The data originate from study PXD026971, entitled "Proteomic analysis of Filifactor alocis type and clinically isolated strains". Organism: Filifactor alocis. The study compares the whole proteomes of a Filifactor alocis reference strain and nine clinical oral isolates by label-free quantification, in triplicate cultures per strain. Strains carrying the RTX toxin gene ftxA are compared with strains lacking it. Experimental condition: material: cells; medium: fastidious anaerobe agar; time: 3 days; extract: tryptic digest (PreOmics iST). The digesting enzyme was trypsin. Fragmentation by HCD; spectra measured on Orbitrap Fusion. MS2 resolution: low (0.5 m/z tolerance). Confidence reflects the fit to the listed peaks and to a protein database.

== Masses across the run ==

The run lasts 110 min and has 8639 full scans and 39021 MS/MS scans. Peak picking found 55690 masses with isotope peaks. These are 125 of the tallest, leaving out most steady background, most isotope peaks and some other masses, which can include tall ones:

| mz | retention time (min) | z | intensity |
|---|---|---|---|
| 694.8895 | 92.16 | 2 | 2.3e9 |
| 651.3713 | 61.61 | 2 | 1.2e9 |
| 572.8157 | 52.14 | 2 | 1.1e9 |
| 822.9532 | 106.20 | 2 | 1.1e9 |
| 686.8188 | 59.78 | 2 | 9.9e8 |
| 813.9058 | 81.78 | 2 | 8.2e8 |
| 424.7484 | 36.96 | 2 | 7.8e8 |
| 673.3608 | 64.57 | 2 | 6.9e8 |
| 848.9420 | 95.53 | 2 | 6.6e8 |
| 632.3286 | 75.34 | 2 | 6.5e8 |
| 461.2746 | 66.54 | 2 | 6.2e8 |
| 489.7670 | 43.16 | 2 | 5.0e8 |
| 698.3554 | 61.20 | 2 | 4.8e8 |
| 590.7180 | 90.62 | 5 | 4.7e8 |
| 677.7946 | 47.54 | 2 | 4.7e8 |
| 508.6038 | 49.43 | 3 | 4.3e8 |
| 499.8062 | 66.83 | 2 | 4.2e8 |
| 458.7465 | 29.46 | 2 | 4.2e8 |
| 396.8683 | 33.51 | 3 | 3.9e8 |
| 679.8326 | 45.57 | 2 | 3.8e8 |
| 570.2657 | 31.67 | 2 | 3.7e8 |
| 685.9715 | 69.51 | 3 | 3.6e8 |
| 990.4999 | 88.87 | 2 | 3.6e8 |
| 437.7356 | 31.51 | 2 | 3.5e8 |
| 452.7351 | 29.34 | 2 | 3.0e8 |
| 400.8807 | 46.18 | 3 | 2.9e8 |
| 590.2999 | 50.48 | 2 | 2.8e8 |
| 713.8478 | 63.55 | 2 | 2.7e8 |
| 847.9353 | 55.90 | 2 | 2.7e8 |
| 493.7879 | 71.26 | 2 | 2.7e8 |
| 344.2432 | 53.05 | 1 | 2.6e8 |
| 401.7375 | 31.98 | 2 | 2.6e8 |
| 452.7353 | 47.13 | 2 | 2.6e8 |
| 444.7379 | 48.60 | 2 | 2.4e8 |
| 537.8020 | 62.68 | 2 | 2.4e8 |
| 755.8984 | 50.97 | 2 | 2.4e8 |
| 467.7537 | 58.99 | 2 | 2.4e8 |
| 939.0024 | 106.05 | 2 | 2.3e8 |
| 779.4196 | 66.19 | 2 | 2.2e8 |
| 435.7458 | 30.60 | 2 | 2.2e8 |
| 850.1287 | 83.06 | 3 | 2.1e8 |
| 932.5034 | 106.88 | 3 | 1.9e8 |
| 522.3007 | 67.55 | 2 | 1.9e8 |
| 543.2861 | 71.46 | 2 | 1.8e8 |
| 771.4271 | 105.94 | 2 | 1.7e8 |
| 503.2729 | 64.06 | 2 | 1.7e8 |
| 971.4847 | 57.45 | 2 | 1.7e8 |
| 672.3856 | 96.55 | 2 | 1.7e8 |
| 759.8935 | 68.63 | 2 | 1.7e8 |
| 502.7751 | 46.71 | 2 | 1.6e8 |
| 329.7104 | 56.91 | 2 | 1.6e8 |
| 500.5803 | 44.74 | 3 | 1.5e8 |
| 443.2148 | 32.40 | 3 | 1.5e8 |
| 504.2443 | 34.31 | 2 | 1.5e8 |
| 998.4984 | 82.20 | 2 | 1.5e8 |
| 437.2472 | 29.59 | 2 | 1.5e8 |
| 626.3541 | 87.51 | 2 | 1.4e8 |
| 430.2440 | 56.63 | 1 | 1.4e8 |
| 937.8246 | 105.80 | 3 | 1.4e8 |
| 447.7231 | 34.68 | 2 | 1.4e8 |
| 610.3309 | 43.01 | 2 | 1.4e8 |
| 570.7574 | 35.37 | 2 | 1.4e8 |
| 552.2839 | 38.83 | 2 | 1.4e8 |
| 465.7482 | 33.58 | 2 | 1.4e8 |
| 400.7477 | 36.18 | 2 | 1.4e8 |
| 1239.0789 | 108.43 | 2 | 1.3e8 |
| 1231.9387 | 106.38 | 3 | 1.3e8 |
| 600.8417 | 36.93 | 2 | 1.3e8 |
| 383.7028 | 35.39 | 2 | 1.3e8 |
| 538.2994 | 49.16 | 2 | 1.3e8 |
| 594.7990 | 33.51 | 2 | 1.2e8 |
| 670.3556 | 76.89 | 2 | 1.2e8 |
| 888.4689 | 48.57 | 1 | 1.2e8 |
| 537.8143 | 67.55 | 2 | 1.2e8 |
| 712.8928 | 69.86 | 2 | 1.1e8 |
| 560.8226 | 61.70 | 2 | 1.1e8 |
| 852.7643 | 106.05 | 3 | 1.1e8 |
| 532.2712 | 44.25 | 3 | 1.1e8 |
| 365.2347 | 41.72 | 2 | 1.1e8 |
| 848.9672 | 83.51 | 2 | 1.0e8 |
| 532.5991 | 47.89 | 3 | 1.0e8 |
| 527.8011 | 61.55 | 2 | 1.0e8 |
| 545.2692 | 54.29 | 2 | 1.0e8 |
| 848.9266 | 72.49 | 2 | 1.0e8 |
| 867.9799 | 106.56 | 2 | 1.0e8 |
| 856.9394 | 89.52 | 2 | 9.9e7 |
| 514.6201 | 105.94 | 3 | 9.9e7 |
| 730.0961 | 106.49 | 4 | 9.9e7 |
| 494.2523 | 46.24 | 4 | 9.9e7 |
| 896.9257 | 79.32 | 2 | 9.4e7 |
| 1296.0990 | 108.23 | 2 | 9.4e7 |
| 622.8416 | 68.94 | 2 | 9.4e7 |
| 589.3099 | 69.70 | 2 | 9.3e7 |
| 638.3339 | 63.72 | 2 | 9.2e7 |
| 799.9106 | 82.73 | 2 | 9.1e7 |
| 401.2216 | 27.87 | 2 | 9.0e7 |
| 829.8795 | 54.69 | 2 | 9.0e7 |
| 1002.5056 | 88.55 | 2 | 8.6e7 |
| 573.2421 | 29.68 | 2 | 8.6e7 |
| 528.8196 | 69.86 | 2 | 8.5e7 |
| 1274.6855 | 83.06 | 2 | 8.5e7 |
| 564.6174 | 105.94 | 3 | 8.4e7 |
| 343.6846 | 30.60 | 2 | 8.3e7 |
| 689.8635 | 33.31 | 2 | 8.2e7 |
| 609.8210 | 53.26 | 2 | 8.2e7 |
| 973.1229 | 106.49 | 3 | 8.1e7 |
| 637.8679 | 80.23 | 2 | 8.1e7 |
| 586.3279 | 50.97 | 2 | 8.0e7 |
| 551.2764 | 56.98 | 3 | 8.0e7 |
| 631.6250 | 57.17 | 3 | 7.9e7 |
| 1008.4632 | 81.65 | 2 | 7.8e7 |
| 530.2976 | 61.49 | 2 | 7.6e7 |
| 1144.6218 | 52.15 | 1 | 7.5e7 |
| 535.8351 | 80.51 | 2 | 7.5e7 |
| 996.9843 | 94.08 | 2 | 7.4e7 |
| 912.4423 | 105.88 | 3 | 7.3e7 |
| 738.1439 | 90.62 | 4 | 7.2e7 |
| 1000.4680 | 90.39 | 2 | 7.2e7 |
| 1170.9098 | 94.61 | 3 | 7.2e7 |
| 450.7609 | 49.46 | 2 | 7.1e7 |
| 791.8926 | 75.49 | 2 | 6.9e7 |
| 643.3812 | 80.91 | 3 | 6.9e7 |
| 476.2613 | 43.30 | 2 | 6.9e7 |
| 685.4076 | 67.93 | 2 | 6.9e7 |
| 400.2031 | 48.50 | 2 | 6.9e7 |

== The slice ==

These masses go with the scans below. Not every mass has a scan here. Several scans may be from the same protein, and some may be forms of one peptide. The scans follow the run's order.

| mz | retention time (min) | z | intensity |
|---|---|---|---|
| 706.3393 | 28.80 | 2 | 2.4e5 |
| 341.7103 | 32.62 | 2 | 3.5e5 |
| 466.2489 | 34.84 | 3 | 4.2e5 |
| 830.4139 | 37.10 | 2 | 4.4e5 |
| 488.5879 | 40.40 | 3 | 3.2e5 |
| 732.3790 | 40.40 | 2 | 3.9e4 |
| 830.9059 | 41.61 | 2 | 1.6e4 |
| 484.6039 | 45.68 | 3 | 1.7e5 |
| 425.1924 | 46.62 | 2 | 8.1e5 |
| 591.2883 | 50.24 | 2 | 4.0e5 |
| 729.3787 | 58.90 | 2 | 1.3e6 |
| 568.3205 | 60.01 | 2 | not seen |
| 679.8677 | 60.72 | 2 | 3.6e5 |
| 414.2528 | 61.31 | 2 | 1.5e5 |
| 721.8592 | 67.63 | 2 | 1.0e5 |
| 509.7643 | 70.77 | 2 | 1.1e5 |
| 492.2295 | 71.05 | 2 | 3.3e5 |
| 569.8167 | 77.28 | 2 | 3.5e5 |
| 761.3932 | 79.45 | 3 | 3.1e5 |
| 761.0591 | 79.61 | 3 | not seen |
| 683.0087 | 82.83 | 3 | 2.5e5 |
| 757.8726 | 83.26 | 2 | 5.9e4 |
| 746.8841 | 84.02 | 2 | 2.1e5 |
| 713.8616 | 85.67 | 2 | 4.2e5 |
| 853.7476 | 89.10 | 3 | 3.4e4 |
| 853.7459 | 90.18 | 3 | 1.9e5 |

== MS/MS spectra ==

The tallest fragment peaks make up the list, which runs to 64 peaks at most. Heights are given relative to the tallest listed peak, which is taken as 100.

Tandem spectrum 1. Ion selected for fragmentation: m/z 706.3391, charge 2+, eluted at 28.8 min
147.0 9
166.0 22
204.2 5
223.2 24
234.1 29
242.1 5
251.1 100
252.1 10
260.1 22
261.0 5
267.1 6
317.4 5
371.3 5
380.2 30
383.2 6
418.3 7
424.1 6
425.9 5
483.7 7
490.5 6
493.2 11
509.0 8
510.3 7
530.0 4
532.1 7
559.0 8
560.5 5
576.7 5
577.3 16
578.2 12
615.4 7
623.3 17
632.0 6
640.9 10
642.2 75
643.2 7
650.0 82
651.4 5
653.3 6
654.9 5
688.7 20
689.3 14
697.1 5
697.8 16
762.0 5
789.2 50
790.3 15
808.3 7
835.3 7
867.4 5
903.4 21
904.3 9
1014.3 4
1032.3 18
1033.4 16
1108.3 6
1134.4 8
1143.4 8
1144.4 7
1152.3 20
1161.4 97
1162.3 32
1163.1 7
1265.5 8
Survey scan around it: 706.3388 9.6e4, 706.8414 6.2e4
Explained peaks: 147.0 y1 +K, 260.1 y2 +L, 490.5 y4 +TE, 577.3 y5 +S, 789.2 y7 +PD, 903.4 y8 +N, 1032.3 y9 +E, 1161.4 y10 +E, 650.0 y11^2 +H, 251.1 b2 +LH, 380.2 b3 +E, 509.0 b4 +E, 623.3 b5 +N, 835.3 b7 +PD, 1152.3 b10 +STE, 1265.5 b11 +L, 242.1 y2-H2O, 1014.3 y9-H2O, 1143.4 y10-H2O, 640.9 y11-H2O^2, 234.1 b2-NH3, 1134.4 b10-H2O, 223.2 a2, 790.3 y7 13C, 1162.3 y10 13C
Likeliest peptide: LHEENPDSTELK, probability 0.99
Protein: YARHG domain-containing protein (HMPREF0389_00019, D6GR15)

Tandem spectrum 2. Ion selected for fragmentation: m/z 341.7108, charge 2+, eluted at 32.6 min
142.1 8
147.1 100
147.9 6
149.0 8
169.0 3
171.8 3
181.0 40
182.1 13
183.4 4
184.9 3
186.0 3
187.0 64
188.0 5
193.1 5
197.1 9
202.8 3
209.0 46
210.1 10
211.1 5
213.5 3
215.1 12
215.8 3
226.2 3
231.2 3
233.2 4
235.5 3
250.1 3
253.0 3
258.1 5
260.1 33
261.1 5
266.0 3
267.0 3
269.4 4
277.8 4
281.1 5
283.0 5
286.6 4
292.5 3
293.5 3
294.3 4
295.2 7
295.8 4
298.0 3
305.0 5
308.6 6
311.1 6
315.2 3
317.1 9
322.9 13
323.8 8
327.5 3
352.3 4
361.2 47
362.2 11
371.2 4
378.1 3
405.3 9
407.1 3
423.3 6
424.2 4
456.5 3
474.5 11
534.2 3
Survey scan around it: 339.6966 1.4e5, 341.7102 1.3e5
Explained peaks: none
Likeliest peptide: none found

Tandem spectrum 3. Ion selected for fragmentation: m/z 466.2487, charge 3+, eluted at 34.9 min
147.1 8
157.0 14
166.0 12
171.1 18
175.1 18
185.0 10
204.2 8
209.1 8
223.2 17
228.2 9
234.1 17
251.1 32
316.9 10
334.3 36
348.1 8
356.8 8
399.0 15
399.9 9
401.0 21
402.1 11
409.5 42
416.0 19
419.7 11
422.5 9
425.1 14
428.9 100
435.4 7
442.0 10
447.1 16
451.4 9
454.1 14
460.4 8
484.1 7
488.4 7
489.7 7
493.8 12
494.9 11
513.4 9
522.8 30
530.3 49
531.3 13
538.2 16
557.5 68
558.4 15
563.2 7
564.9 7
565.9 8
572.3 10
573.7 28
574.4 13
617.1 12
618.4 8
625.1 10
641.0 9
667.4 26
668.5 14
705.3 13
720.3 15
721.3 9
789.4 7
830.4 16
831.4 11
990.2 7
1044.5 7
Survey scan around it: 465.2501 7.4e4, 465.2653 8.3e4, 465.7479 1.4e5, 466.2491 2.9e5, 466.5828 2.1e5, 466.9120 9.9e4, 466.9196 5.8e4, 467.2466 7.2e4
Explained peaks: 175.1 y1 +R, 530.3 y4 +EII, 667.4 y5 +H, 334.3 y5^2, 830.4 y6 +Y, 416.0 y6^2, 451.4 y7^2 +A, 538.2 y9^2 +SS, 573.7 y10^2 +A, 428.9 y11^3 +H, 251.1 b2 +LH, 564.9 y10-H2O^2, 356.8 b7-H2O^2, 489.7 b9-H2O^2, 223.2 a2, 460.4 precursor-H2O^3, 531.3 y4 13C, 668.5 y5 13C, 831.4 y6 13C
Likeliest peptide: LHASSAYHEIIR, probability 0.99
Protein: YARHG domain-containing protein (HMPREF0389_00019, D6GR15)

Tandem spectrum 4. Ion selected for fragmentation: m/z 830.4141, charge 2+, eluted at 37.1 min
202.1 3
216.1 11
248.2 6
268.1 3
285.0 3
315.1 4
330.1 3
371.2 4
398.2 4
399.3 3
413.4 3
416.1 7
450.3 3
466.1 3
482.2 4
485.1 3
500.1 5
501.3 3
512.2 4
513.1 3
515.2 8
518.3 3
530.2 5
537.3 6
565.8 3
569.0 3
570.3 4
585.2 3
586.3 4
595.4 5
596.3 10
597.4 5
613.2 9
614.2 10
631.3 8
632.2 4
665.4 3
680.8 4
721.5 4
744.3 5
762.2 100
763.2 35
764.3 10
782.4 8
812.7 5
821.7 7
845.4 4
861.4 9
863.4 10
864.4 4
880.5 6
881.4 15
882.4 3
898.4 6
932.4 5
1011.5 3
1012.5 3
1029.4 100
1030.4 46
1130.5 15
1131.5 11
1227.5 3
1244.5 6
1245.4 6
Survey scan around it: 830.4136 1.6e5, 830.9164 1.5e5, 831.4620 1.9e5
Explained peaks: 248.2 y2 +TK, 450.3 y4 +SD, 537.3 y5 +S, 665.4 y6 +Q, 762.2 y7 +P, 861.4 y8 +V, 932.4 y9 +A, 1029.4 y10 +P, 1130.5 y11 +T, 565.8 y11^2, 1244.5 y12 +N, 315.1 b3 +LSN, 416.1 b4 +T, 530.2 b5 +N, 631.3 b6 +T, 898.4 b9 +PAV, 744.3 y7-H2O, 1011.5 y10-H2O, 1012.5 y10-NH3, 1227.5 y12-NH3, 398.2 b4-H2O, 512.2 b5-H2O, 613.2 b6-H2O, 614.2 b6-NH3, 782.4 b8-NH3, 880.5 b9-H2O, 881.4 b9-NH3, 632.2 b6 13C, 763.2 y7 13C, 882.4 b9-NH3 13C, 1030.4 y10 13C, 1131.5 y11 13C, 1245.4 y12 13C
Likeliest peptide: LSNTNTPAVPQSSDTK, probability 0.99
Protein: YARHG domain-containing protein (HMPREF0389_00019, D6GR15)

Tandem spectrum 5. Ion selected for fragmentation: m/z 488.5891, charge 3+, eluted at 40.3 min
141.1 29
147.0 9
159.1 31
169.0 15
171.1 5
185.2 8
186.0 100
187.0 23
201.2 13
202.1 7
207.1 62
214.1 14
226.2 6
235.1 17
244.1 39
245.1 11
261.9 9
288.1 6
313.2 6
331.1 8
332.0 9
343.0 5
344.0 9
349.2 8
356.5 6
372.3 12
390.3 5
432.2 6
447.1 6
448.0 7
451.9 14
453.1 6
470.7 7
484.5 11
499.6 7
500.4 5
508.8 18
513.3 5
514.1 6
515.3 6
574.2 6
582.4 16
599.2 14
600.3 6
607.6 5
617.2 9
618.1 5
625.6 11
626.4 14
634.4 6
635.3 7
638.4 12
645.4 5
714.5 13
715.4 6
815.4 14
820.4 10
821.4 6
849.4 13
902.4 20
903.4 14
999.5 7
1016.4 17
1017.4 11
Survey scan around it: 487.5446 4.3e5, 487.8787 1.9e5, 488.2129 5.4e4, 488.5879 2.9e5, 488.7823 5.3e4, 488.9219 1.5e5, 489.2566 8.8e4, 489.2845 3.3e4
Explained peaks: 147.0 y1 +K, 244.1 y2 +P, 372.3 y3 +K, 599.2 y5 +NL, 714.5 y6 +D, 815.4 y7 +T, 902.4 y8 +S, 451.9 y8^2, 1016.4 y9 +N, 508.8 y9^2, 625.6 y11^2 +SF, 214.1 b2 +NV, 226.2 y2-H2O, 999.5 y9-NH3, 186.0 a2, 582.4 y10^2 or y5-NH3, 600.3 y5 13C, 715.4 y6 13C, 903.4 y8 13C, 1017.4 y9 13C
Likeliest peptide: NVSFNSTDNLKPK, probability 0.99
Protein: YARHG domain-containing protein (HMPREF0389_00019, D6GR15)

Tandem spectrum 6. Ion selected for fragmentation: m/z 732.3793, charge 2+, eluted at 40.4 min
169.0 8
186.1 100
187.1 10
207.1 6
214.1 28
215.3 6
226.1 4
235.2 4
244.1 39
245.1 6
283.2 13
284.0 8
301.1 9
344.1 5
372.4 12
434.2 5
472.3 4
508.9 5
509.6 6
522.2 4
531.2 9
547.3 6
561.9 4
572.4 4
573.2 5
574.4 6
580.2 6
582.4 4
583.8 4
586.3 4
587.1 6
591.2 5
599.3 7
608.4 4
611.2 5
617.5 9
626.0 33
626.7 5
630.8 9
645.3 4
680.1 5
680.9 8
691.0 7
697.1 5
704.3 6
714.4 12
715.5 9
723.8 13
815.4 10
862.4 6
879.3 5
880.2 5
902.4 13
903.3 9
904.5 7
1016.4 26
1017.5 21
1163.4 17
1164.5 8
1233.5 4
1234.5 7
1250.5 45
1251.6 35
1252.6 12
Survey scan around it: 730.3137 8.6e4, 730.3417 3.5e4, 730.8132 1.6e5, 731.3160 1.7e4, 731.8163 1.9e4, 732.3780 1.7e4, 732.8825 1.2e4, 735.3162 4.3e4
Same neutral mass as scan 5, at another charge and at about the same time. Shared peaks include that scan's y3, y5, y6, y7, y8, y9, y9^2 and y11^2.
Explained peaks: 244.1 y2 +PK, 372.4 y3 +K, 599.3 y5 +NL, 714.4 y6 +D, 815.4 y7 +T, 902.4 y8 +S, 1016.4 y9 +N, 508.9 y9^2, 1163.4 y10 +F, 1250.5 y11 +S, 626.0 y11^2, 214.1 b2 +NV, 301.1 b3 +S, 226.1 y2-H2O, 1233.5 y11-NH3, 283.2 b3-H2O, 186.1 a2, 903.3 y8 13C, 1017.5 y9 13C, 1164.5 y10 13C, 1251.6 y11 13C
Likeliest peptide: NVSFNSTDNLKPK, probability 0.99
Protein: YARHG domain-containing protein (HMPREF0389_00019, D6GR15)

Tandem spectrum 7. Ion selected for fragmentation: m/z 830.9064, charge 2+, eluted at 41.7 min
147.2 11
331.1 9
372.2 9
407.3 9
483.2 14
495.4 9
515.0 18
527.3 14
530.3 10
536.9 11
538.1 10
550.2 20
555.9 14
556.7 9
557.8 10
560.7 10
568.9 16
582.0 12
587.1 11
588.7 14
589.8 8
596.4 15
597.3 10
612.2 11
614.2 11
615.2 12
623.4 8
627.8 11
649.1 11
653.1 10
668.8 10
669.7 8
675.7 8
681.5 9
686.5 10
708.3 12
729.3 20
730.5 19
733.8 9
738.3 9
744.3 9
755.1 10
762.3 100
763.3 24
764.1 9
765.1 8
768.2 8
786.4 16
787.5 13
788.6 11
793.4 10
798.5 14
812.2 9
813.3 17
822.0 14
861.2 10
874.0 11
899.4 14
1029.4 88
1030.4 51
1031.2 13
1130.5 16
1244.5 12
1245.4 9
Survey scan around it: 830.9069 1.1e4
Compared with scan 4, the neutral mass is about 0.98 Da heavier. Shared peaks include scan 4's y7, y8, y10, y11 and y12.
Explained peaks: 147.2 y1 +K, 762.3 y7, 861.2 y8 +V, 1029.4 y10 +PA, 1130.5 y11 +T, 1244.5 y12 +N, 729.3 b7, 899.4 b9 +AV, 744.3 y7-H2O, 614.2 b6-H2O, 615.2 b6-NH3, 822.0 precursor-H2O^2, 763.3 y7 13C, 1030.4 y10 13C, 1245.4 y12 13C
Likeliest peptide: LSN(+0.98)TNTPAVPQSSDTK, probability 0.60 / LSNTN(+0.98)TPAVPQSSDTK, probability 0.35
Same sequence; the site is what is uncertain.
Protein: YARHG domain-containing protein (HMPREF0389_00019, D6GR15)

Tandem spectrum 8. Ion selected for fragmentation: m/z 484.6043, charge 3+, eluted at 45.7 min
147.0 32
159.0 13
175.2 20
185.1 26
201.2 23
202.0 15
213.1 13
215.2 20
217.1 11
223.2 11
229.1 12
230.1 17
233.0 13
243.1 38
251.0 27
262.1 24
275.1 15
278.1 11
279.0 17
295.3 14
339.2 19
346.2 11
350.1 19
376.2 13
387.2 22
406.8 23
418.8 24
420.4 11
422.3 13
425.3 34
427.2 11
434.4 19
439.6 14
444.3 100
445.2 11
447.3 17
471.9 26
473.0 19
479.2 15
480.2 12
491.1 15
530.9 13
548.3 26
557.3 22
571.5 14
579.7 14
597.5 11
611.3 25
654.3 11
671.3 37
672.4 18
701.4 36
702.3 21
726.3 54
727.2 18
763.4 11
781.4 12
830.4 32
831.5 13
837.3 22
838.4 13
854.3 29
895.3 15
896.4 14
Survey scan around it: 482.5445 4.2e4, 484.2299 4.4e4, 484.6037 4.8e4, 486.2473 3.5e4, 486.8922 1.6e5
Explained peaks: 175.2 y1 +R, 387.2 y3 +IV, 444.3 y4 +G, 557.3 y5 +L, 671.3 y6 +N, 251.0 b2 +HL, 350.1 b3 +V, 479.2 b4 +E, 781.4 b7 +SSQ, 895.3 b8 +N, 548.3 b5-H2O, 763.4 b7-H2O, 223.2 a2, 445.2 y4 13C, 672.4 y6 13C
Likeliest peptide: HLVESSQNLGIVR, probability 0.98
Protein: Cytosol non-specific dipeptidase (pepD, D6GPZ8)

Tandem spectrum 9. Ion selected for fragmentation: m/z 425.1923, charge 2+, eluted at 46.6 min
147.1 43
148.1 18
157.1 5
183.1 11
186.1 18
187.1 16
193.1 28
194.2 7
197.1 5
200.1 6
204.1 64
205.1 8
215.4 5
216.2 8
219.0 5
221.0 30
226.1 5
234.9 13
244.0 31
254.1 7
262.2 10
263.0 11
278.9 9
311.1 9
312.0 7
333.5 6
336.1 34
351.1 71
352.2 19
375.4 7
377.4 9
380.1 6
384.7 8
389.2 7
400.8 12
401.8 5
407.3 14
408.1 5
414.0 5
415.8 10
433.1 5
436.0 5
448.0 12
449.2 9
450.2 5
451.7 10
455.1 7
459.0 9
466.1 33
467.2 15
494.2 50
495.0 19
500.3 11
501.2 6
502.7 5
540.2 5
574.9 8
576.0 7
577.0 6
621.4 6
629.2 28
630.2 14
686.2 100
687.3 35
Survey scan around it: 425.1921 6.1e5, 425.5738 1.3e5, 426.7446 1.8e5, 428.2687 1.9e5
Explained peaks: 147.1 y1 +K, 204.1 y2 +G, 351.1 y3 +F, 466.1 y4 +D, 629.2 y5 +Y, 686.2 y6 +G, 221.0 b2 +YG, 186.1 y2-H2O, 352.2 y3 13C, 630.2 y5 13C, 687.3 y6 13C
Likeliest peptide: YGYDFGK, probability 0.99
Protein: YARHG domain-containing protein (HMPREF0389_00019, D6GR15)

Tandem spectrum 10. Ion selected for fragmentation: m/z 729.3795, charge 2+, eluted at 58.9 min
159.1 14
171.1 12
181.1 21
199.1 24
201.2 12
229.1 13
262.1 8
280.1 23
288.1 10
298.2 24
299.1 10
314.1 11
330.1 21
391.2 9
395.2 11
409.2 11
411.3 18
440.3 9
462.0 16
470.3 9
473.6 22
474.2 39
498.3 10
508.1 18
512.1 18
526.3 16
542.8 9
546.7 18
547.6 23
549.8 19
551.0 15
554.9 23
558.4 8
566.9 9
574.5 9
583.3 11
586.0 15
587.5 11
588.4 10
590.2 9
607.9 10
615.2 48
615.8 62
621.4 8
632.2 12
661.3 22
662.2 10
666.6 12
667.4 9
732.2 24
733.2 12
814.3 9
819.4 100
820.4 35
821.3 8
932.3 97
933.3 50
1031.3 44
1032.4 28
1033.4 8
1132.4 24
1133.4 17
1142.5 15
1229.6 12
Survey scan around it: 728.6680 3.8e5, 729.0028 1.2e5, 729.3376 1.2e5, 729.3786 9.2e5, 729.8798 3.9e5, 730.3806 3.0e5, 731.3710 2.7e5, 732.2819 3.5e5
Explained peaks: 262.1 y2 +DK, 391.2 y3 +E, 462.0 y4 +A, 590.2 y5 +Q, 661.3 y6 +A, 732.2 y7 +A, 819.4 y8 +S, 932.3 y9 +I, 1031.3 y10 +V, 1132.4 y11 +T, 566.9 y11^2, 1229.6 y12 +P, 615.8 y12^2, 229.1 b2 +ID, 526.3 b5 +PTV, 409.2 b4-H2O, 508.1 b5-H2O, 201.2 a2, 298.2 a3, 498.3 a5, 662.2 y6 13C, 733.2 y7 13C, 820.4 y8 13C, 933.3 y9 13C, 1032.4 y10 13C, 1133.4 y11 13C
Likeliest peptide: IDPTVISAAQAEDK, probability 0.99
Protein: YARHG domain-containing protein (HMPREF0389_00019, D6GR15)

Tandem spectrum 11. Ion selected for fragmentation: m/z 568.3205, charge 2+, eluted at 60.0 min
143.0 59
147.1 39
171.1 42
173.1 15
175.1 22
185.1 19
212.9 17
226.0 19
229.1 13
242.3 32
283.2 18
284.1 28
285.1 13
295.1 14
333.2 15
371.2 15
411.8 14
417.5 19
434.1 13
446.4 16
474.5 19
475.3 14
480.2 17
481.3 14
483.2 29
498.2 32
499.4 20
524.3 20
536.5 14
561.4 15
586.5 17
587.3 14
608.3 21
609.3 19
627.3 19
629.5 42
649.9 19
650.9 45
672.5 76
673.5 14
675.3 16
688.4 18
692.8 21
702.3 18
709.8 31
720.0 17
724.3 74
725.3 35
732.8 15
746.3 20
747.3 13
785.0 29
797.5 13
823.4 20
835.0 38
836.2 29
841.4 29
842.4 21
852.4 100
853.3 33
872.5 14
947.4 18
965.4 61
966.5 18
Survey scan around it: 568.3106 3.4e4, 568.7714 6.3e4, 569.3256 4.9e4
Explained peaks: 147.1 y1 +K, 333.2 y3 +SV, 446.4 y4 +I, 561.4 y5 +D, 724.3 y6 +Y, 852.4 y7 +Q, 965.4 y8 +I, 483.2 y8^2, 171.1 b2 +AV, 284.1 b3 +I, 229.1 y2-NH3, 143.0 a2, 725.3 y6 13C, 853.3 y7 13C, 966.5 y8 13C
Likeliest peptide: AVIQYDISVK, probability 0.90
Protein: DUF1934 domain-containing protein (HMPREF0389_00531, D6GSH3)

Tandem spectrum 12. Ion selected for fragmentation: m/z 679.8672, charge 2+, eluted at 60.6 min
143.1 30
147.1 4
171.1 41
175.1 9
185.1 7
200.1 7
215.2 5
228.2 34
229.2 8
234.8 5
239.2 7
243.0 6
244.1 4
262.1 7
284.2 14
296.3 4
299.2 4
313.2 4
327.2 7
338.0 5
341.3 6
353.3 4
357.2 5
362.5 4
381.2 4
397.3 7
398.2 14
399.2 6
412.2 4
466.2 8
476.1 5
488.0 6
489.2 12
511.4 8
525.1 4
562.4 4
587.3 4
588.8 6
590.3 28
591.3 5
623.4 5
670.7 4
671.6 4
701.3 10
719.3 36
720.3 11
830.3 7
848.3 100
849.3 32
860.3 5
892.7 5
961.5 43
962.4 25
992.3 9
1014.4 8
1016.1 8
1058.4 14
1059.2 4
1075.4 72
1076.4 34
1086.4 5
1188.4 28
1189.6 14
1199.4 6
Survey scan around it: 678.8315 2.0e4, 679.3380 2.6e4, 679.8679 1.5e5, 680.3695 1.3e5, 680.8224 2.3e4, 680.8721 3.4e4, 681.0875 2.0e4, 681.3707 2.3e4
Explained peaks: 175.1 y1 +R, 262.1 y2 +S, 489.2 y4 +NL, 590.3 y5 +T, 719.3 y6 +E, 848.3 y7 +E, 961.5 y8 +I, 1075.4 y9 +N, 1188.4 y10 +I, 171.1 b2 +AV, 284.2 b3 +I, 398.2 b4 +N, 511.4 b5 +I, 357.2 y3-H2O, 701.3 y6-H2O, 830.3 y7-H2O, 1058.4 y9-NH3, 381.2 b4-NH3, 623.4 b6-NH3, 143.1 a2, 591.3 y5 13C, 720.3 y6 13C, 849.3 y7 13C, 962.4 y8 13C, 1059.2 y9-NH3 13C, 1076.4 y9 13C
Likeliest peptide: AVINIEETNLSR, probability 0.99
Protein: Cytosol non-specific dipeptidase (pepD, D6GPZ8)

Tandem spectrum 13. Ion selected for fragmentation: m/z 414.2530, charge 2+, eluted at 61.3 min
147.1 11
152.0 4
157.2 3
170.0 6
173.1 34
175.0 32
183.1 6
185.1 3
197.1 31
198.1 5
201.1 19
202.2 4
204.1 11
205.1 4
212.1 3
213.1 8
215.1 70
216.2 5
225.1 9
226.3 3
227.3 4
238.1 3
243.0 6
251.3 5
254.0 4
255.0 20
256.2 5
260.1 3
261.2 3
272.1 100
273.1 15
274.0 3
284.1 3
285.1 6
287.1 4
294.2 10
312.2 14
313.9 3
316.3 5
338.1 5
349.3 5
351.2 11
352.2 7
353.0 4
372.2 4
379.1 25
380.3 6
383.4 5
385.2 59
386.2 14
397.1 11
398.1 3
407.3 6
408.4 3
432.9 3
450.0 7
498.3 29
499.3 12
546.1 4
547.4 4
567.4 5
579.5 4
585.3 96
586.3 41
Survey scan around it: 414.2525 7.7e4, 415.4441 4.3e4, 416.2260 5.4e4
Explained peaks: 175.0 y1 +R, 272.1 y2 +P, 385.2 y3 +I, 498.3 y4 +L, 585.3 y5 +S, 254.0 y2-H2O, 255.0 y2-NH3, 225.1 b2-H2O, 312.2 b3-H2O, 215.1 a2, 386.2 y3 13C, 499.3 y4 13C, 586.3 y5 13C
Likeliest peptide: ELSLIPR, probability 0.99
Protein: Cytosol non-specific dipeptidase (pepD, D6GPZ8)

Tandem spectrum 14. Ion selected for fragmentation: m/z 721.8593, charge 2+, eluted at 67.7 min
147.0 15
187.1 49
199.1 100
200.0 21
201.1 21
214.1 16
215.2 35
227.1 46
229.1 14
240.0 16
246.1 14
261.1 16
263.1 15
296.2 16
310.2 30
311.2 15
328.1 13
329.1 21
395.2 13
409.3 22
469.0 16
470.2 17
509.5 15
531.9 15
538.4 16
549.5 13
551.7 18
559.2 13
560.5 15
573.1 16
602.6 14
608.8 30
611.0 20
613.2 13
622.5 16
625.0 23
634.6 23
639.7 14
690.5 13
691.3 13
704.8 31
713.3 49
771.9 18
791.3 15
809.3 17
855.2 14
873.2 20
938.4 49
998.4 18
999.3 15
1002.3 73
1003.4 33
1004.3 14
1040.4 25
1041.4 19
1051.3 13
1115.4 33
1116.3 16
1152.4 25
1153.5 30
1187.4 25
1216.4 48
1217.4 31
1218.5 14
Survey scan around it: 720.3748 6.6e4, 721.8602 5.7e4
Explained peaks: 147.0 y1 +K, 409.3 y3 +FD, 611.0 y5 +TT, 873.2 y7 +DM(+15.99), 1002.3 y8 +E, 1115.4 y9 +I, 1216.4 y10 +T, 608.8 y10^2, 227.1 b2 +LL, 328.1 b3 +T, 855.2 y7-H2O, 310.2 b3-H2O, 199.1 a2, 1003.4 y8 13C, 1116.3 y9 13C, 1217.4 y10 13C
Likeliest peptide: LLTIEDM(+15.99)TTFDK, probability 0.99
Protein: YARHG domain-containing protein (HMPREF0389_00019, D6GR15)

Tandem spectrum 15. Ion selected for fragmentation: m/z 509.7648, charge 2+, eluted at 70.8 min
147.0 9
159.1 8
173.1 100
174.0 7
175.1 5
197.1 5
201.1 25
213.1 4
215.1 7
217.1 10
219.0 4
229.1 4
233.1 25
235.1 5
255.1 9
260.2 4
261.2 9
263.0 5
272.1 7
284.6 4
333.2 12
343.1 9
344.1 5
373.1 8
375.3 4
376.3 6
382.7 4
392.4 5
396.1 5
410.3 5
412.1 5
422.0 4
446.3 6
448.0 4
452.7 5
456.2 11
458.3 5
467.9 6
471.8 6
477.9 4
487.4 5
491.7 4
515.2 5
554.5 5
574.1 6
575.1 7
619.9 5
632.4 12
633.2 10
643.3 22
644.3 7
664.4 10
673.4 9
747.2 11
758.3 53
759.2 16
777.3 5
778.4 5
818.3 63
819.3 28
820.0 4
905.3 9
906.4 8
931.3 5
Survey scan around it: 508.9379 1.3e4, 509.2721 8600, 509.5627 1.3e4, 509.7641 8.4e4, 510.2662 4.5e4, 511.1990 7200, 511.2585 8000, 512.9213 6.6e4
Explained peaks: 147.0 y1 +K, 333.2 y3 +GE, 446.3 y4 +I, 632.4 y5 +W, 747.2 y6 +D, 818.3 y7 +A, 201.1 b2 +SL, 272.1 b3 +A, 173.1 a2, 159.1 imm W, 819.3 y7 13C
Likeliest peptide: SLADWIGEK, probability 0.90
Protein: Cytosol non-specific dipeptidase (pepD, D6GPZ8)

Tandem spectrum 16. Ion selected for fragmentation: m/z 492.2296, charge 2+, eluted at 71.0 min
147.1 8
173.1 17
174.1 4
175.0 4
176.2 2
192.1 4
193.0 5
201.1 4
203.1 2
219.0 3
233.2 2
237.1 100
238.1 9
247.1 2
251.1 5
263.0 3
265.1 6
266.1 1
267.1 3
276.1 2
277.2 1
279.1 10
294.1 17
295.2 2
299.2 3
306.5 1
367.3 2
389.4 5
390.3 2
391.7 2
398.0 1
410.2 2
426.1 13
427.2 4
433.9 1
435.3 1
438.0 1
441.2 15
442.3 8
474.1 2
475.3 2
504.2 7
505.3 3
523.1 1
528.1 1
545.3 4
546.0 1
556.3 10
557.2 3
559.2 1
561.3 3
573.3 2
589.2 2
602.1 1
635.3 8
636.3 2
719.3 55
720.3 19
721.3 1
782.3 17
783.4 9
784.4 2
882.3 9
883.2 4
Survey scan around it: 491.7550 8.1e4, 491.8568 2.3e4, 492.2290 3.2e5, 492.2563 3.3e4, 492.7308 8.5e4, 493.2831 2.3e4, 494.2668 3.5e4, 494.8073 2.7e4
Explained peaks: 147.1 y1 +K, 294.1 y2 +F, 441.2 y3 +F, 556.3 y4 +D, 279.1 y4^2, 719.3 y5 +Y, 882.3 y6 +Y, 265.1 b2 +TY, 247.1 b2-H2O, 237.1 a2, 557.2 y4 13C, 720.3 y5 13C, 883.2 y6 13C
Likeliest peptide: TYYDFFK, probability 0.99
Protein: Cytosol non-specific dipeptidase (pepD, D6GPZ8)

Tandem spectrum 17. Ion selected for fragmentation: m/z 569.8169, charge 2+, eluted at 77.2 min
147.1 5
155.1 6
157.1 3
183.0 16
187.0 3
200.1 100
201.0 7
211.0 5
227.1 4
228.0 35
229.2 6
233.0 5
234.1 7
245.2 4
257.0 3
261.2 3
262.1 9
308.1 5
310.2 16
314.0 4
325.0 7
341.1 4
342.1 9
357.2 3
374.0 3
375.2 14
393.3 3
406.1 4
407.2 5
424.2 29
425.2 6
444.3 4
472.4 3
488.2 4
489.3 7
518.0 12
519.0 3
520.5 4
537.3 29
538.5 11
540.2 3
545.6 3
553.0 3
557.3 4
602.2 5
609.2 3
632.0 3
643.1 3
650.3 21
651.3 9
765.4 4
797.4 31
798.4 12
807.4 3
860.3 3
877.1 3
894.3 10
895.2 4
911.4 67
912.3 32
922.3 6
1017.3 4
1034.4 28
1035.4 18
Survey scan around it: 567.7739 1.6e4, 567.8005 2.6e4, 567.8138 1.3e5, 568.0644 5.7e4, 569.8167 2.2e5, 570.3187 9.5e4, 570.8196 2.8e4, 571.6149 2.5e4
Explained peaks: 147.1 y1 +K, 310.2 y2 +Y, 424.2 y3 +N, 537.3 y4 +L, 650.3 y5 +L, 797.4 y6 +F, 911.4 y7 +N, 228.0 b2 +NL, 342.1 b3 +N, 489.3 b4 +F, 602.2 b5 +L, 406.1 y3-H2O, 407.2 y3-NH3, 894.3 y7-NH3, 211.0 b2-NH3, 325.0 b3-NH3, 200.1 a2, 425.2 y3 13C, 538.5 y4 13C, 651.3 y5 13C, 798.4 y6 13C, 895.2 y7-NH3 13C, 912.3 y7 13C
Likeliest peptide: NLNFLLNYK, probability 0.99
Protein: YARHG domain-containing protein (HMPREF0389_00019, D6GR15)

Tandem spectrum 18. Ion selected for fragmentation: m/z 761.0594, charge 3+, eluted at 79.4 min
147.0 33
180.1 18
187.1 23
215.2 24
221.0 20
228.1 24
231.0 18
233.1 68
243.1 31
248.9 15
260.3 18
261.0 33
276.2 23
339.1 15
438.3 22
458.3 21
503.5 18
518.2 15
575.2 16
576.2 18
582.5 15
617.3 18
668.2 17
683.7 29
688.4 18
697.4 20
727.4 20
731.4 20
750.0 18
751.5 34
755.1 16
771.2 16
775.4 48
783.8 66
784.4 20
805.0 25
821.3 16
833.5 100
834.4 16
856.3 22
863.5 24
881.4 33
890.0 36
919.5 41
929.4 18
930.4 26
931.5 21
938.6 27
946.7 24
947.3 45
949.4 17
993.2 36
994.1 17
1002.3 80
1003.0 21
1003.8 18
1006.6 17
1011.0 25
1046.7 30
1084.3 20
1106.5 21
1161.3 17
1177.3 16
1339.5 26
Explained peaks: 147.0 y1 +K, 260.3 y2 +L, 668.2 y6, 919.5 y8 +HN, 1339.5 y11 +YEQ, 783.8 y13^2 +NL, 833.5 y14^2 +V, 890.0 y15^2 +I, 947.3 y16^2 +N, 1011.0 y17^2 +Q, 1084.3 y18^2 +F, 261.0 b2 +LF, 697.4 b6-H2O, 233.1 a2, 243.1 b2-H2O or y2-NH3, 755.1 precursor-H2O^3
Likeliest peptide: LFQNIVNLYEQHNYSSALK, probability 0.99
Protein: YARHG domain-containing protein (HMPREF0389_00019, D6GR15)

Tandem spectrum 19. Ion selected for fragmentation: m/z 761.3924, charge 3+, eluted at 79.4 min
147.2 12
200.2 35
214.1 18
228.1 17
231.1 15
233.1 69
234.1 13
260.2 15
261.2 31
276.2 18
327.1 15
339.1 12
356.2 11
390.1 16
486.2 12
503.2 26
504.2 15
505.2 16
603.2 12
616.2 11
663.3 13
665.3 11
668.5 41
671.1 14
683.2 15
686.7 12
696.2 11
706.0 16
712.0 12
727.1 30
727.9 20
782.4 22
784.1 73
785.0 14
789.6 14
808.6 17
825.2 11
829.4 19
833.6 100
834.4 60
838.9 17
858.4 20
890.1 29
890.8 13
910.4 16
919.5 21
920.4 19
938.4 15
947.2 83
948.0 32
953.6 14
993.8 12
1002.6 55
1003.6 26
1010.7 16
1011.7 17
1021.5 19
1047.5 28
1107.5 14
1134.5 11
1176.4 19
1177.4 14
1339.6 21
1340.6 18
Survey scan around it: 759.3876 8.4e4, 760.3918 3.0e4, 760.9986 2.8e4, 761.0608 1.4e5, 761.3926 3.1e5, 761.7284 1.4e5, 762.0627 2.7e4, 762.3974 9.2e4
Explained peaks: 147.2 y1 +K, 260.2 y2 +L, 505.2 y5 +SSA, 668.5 y6 +Y, 782.4 y7 +N, 919.5 y8 +H, 1047.5 y9 +Q, 1176.4 y10 +E, 1339.6 y11 +Y, 727.1 y12^2 +L, 784.1 y13^2 +N, 833.6 y14^2 +V, 890.1 y15^2 +I, 947.2 y16^2 +N, 261.2 b2 +LF, 503.2 b4 +QN, 616.2 b5 +I, 829.4 b7 +VN, 1011.7 b17^2, 486.2 b4-NH3, 233.1 a2, 1002.6 b17-H2O^2 or y17-NH3^2, 1177.4 y10 13C, 1340.6 y11 13C
Likeliest peptide: LFQNIVNLYEQHNYSSALK picked at isotope +1, probability 0.99
Protein: YARHG domain-containing protein (HMPREF0389_00019, D6GR15)

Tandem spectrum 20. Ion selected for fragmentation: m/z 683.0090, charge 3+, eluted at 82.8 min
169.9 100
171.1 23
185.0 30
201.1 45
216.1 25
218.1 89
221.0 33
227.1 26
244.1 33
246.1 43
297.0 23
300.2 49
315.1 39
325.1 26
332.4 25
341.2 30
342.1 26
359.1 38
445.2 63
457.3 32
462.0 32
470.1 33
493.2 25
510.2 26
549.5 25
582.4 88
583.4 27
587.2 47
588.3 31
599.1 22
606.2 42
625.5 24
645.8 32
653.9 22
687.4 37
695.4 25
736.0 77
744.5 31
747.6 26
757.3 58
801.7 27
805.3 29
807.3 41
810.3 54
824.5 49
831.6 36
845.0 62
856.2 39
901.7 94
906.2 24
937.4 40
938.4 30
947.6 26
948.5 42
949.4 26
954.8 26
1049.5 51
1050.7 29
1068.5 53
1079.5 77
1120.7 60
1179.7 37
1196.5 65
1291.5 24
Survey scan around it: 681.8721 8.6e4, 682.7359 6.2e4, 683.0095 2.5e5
Explained peaks: 218.1 y2 +AK, 445.2 y4 +LN, 582.4 y5 +H, 695.4 y6 +I, 824.5 y7 +E, 937.4 y8 +L, 1068.5 y9 +M, 1196.5 y10 +Q, 599.1 y10^2, 744.5 y12^2 +YQ, 845.0 y14^2 +SN, 901.7 y15^2 +L, 246.1 b2 +NM, 359.1 b3 +L, 653.9 y11-H2O^2, 801.7 y13^2 or b13^2, 583.4 y5 13C, 938.4 y8 13C
Likeliest peptide: NMLSNYQQMLEIHLNAK, probability 0.99
Protein: YARHG domain-containing protein (HMPREF0389_00019, D6GR15)

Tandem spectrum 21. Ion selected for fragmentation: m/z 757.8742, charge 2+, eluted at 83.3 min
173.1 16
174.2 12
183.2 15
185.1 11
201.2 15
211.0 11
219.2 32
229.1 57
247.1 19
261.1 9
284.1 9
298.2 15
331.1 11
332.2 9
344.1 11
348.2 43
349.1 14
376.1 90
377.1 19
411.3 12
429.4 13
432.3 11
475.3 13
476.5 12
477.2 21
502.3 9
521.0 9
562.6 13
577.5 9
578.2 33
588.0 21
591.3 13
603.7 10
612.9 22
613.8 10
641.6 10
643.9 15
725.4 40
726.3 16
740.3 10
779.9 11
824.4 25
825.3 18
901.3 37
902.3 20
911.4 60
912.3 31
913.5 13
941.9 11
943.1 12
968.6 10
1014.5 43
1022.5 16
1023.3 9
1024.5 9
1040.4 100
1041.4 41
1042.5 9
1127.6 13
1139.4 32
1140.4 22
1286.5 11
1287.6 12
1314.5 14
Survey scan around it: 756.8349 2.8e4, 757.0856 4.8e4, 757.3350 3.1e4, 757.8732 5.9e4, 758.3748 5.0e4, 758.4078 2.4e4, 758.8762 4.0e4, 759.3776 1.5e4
Explained peaks: 261.1 y2 +NK, 477.2 y4 +ES, 578.2 y5 +T, 725.4 y6 +F, 824.4 y7 +V, 911.4 y8 +S, 1040.4 y9 +E, 521.0 y9^2, 1139.4 y10 +V, 1286.5 y11 +F, 643.9 y11^2, 229.1 b2 +ID, 376.1 b3 +F, 475.3 b4 +V, 331.1 y3-NH3, 211.0 b2-H2O, 201.2 a2, 348.2 y3 or a3, 377.1 b3 13C, 726.3 y6 13C, 912.3 y8 13C, 1041.4 y9 13C, 1140.4 y10 13C
Likeliest peptide: IDFVESVFTESNK, probability 0.99
Protein: Cytosol non-specific dipeptidase (pepD, D6GPZ8)

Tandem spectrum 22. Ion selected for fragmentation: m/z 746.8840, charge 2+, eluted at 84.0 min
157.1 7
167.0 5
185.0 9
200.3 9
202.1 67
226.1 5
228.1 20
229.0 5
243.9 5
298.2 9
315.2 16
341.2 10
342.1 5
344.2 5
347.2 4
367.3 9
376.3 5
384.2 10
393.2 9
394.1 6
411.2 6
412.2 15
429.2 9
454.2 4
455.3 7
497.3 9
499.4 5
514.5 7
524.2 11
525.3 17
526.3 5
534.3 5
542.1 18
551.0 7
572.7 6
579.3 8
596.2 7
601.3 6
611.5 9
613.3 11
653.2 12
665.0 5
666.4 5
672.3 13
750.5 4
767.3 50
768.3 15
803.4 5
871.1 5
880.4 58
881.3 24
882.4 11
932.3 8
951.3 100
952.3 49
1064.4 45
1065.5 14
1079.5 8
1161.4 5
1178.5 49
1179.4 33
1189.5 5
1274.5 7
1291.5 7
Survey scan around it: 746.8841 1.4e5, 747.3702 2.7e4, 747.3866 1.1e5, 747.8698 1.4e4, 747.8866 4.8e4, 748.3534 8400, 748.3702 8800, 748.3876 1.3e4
Explained peaks: 393.2 y3 +FAR, 653.2 y5 +EM, 767.3 y6 +N, 384.2 y6^2, 880.4 y7 +I, 951.3 y8 +A, 1064.4 y9 +L, 1178.5 y10 +N, 202.1 b2 +SN, 315.2 b3 +L, 429.2 b4 +N, 542.1 b5 +L, 613.3 b6 +A, 157.1 y1-H2O, 228.1 y2-H2O, 1274.5 y11-NH3, 185.0 b2-NH3, 298.2 b3-NH3, 411.2 b4-H2O, 412.2 b4-NH3, 525.3 b5-NH3, 596.2 b6-NH3, 524.2 y4 or b5-H2O, 526.3 b5-NH3 13C, 768.3 y6 13C, 881.3 y7 13C, 952.3 y8 13C, 1065.5 y9 13C, 1179.4 y10 13C
Likeliest peptide: SNLNLAINEMFAR, probability 0.99
Protein: YARHG domain-containing protein (HMPREF0389_00019, D6GR15)

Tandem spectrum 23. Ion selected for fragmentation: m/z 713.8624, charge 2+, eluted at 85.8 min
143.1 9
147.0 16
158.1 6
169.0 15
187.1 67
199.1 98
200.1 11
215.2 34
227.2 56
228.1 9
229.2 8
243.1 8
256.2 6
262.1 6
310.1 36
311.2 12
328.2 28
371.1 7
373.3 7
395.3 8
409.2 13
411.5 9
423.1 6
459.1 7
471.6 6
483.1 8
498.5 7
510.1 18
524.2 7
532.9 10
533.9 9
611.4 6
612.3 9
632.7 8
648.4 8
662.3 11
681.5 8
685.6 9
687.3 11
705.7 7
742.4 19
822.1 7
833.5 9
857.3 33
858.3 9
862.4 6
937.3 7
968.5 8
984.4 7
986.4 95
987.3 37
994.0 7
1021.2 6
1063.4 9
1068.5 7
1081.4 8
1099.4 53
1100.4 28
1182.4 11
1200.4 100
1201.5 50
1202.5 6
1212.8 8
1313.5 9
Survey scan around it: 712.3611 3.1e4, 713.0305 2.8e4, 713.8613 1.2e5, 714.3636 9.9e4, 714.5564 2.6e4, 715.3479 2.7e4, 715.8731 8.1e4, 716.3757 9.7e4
Compared with scan 14, this peptide measures about 15.99 Da lighter. Recurring here: scan 14's b2, b3, y1, y3 and y5. Moved by the same mass: that scan's y7 to 857.3, y8 to 986.4, y9 to 1099.4, y10 to 1200.4.
Explained peaks: 147.0 y1 +K, 262.1 y2 +D, 409.2 y3 +F, 510.1 y4 +T, 611.4 y5 +T, 742.4 y6 +M, 857.3 y7 +D, 986.4 y8 +E, 1099.4 y9 +I, 1200.4 y10 +T, 1313.5 y11 +L, 227.2 b2 +LL, 328.2 b3 +T, 1081.4 y9-H2O, 1182.4 y10-H2O, 648.4 y11-H2O^2, 310.1 b3-H2O, 423.1 b4-H2O, 199.1 a2, 858.3 y7 13C, 987.3 y8 13C, 1100.4 y9 13C, 1201.5 y10 13C
Likeliest peptide: LLTIEDMTTFDK, probability 0.99
Protein: YARHG domain-containing protein (HMPREF0389_00019, D6GR15)

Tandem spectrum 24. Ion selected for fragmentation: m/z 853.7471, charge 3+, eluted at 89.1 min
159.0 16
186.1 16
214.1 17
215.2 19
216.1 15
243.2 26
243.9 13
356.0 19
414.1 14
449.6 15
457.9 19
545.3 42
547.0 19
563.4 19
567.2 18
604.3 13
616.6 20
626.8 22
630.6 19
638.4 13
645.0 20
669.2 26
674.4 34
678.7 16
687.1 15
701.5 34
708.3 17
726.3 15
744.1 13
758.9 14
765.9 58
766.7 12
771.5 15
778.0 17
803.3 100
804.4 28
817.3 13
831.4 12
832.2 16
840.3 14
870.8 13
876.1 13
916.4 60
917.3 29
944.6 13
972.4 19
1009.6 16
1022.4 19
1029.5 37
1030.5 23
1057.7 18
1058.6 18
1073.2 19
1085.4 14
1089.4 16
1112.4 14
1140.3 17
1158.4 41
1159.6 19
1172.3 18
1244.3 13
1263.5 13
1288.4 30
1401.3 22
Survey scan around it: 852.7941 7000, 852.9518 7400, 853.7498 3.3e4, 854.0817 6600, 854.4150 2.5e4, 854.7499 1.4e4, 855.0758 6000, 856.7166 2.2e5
Explained peaks: 545.3 y5, 674.4 y6 +E, 803.3 y7 +E, 916.4 y8 +I, 1029.5 y9 +L, 1158.4 y10 +E, 616.6 b11^2, 1288.4 b12 +G, 645.0 b12^2, 701.5 b13^2 +I, 765.9 b14^2 +E, 804.4 y7 13C, 917.3 y8 13C, 1030.5 y9 13C, 1159.6 y10 13C
Likeliest peptide: TPDSTHNFDTDGIELIEEGSILR, probability 0.90
Protein: Cytosol non-specific dipeptidase (pepD, D6GPZ8)

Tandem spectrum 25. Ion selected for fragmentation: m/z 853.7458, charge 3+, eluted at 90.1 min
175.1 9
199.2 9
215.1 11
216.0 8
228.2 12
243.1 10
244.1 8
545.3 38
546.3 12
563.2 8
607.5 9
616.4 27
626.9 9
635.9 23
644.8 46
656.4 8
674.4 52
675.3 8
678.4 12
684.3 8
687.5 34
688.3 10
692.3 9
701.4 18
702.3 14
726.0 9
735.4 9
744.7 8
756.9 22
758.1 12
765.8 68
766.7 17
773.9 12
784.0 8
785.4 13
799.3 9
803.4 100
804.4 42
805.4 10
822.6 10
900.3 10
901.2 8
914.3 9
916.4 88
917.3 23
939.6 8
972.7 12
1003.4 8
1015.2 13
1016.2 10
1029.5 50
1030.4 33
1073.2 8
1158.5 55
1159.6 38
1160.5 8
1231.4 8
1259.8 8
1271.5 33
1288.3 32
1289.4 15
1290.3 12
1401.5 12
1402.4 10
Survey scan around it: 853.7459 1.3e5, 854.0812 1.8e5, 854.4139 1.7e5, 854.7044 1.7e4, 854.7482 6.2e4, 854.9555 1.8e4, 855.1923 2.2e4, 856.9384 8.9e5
Same precursor as scan 24. Recurring here: that scan's b13^2, b14^2, y5, y6, y7, y8, y9 and y10.
Explained peaks: 175.1 y1 +R, 545.3 y5, 674.4 y6 +E, 803.4 y7 +E, 916.4 y8 +I, 1029.5 y9 +L, 1158.5 y10 +E, 1271.5 y11 +I, 199.2 b2 +TP, 900.3 b8, 1015.2 b9 +D, 1231.4 b11 +TD, 616.4 b11^2, 1288.3 b12 +G, 644.8 b12^2, 1401.5 b13 +I, 701.4 b13^2, 765.8 b14^2 +E, 822.6 b15^2 +L, 692.3 b13-H2O^2, 756.9 b14-H2O^2, 546.3 y5 13C, 675.3 y6 13C, 804.4 y7 13C, 917.3 y8 13C, 1016.2 b9 13C, 1030.4 y9 13C, 1159.6 y10 13C, 1289.4 b12 13C, 1402.4 b13 13C
Likeliest peptide: TPDSTHNFDTDGIELIEEGSILR, probability 0.99
Protein: Cytosol non-specific dipeptidase (pepD, D6GPZ8)

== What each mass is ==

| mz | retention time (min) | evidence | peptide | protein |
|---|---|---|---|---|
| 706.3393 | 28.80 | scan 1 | LHEENPDSTELK | YARHG domain-containing protein (D6GR15) |
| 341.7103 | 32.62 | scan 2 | no label | - |
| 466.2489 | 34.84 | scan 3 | LHASSAYHEIIR | YARHG domain-containing protein (D6GR15) |
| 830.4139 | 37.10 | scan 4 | LSNTNTPAVPQSSDTK | YARHG domain-containing protein (D6GR15) |
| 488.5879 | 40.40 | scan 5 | NVSFNSTDNLKPK | YARHG domain-containing protein (D6GR15) |
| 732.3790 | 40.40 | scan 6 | NVSFNSTDNLKPK | YARHG domain-containing protein (D6GR15) |
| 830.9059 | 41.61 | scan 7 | LSN(+0.98)TNTPAVPQSSDTK (site uncertain) | YARHG domain-containing protein (D6GR15) |
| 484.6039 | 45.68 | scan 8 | HLVESSQNLGIVR | pepD |
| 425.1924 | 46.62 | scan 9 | YGYDFGK | YARHG domain-containing protein (D6GR15) |
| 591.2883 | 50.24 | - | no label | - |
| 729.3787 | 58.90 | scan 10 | IDPTVISAAQAEDK | YARHG domain-containing protein (D6GR15) |
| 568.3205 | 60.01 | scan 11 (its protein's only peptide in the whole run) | AVIQYDISVK | DUF1934 domain-containing protein (D6GSH3) (rests on one peptide) |
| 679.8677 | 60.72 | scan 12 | AVINIEETNLSR | pepD |
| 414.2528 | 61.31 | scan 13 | ELSLIPR | pepD |
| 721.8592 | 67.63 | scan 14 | LLTIEDM(+15.99)TTFDK | YARHG domain-containing protein (D6GR15) |
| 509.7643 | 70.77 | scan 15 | SLADWIGEK | pepD |
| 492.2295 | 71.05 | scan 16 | TYYDFFK | pepD |
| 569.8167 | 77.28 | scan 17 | NLNFLLNYK | YARHG domain-containing protein (D6GR15) |
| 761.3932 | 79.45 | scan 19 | LFQNIVNLYEQHNYSSALK picked at isotope +1 | YARHG domain-containing protein (D6GR15) |
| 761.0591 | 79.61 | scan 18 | LFQNIVNLYEQHNYSSALK | YARHG domain-containing protein (D6GR15) |
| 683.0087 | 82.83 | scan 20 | NMLSNYQQMLEIHLNAK | YARHG domain-containing protein (D6GR15) |
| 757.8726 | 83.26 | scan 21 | IDFVESVFTESNK | pepD |
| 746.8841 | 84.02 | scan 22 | SNLNLAINEMFAR | YARHG domain-containing protein (D6GR15) |
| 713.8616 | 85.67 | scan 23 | LLTIEDMTTFDK | YARHG domain-containing protein (D6GR15) |
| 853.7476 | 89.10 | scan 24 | TPDSTHNFDTDGIELIEEGSILR | pepD |
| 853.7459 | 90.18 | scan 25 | TPDSTHNFDTDGIELIEEGSILR | pepD |

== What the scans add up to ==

- Scans 1, 3, 4, 5, 6, 7, 9, 10, 14, 17, 18, 19, 20, 22 and 23: 11 peptides of YARHG domain-containing protein (HMPREF0389_00019, D6GR15). These scans cover residues 12-30, 54-94, 110-122, 155-170, 238-269, 285-298 and 306-314 of its 319 residues.
- Scans 8, 12, 13, 15, 16, 21, 24 and 25: 7 peptides of Cytosol non-specific dipeptidase (pepD, D6GPZ8). These scans cover residues 3-16, 77-99, 256-267, 296-308, 331-343 and 361-369 of its 476 residues.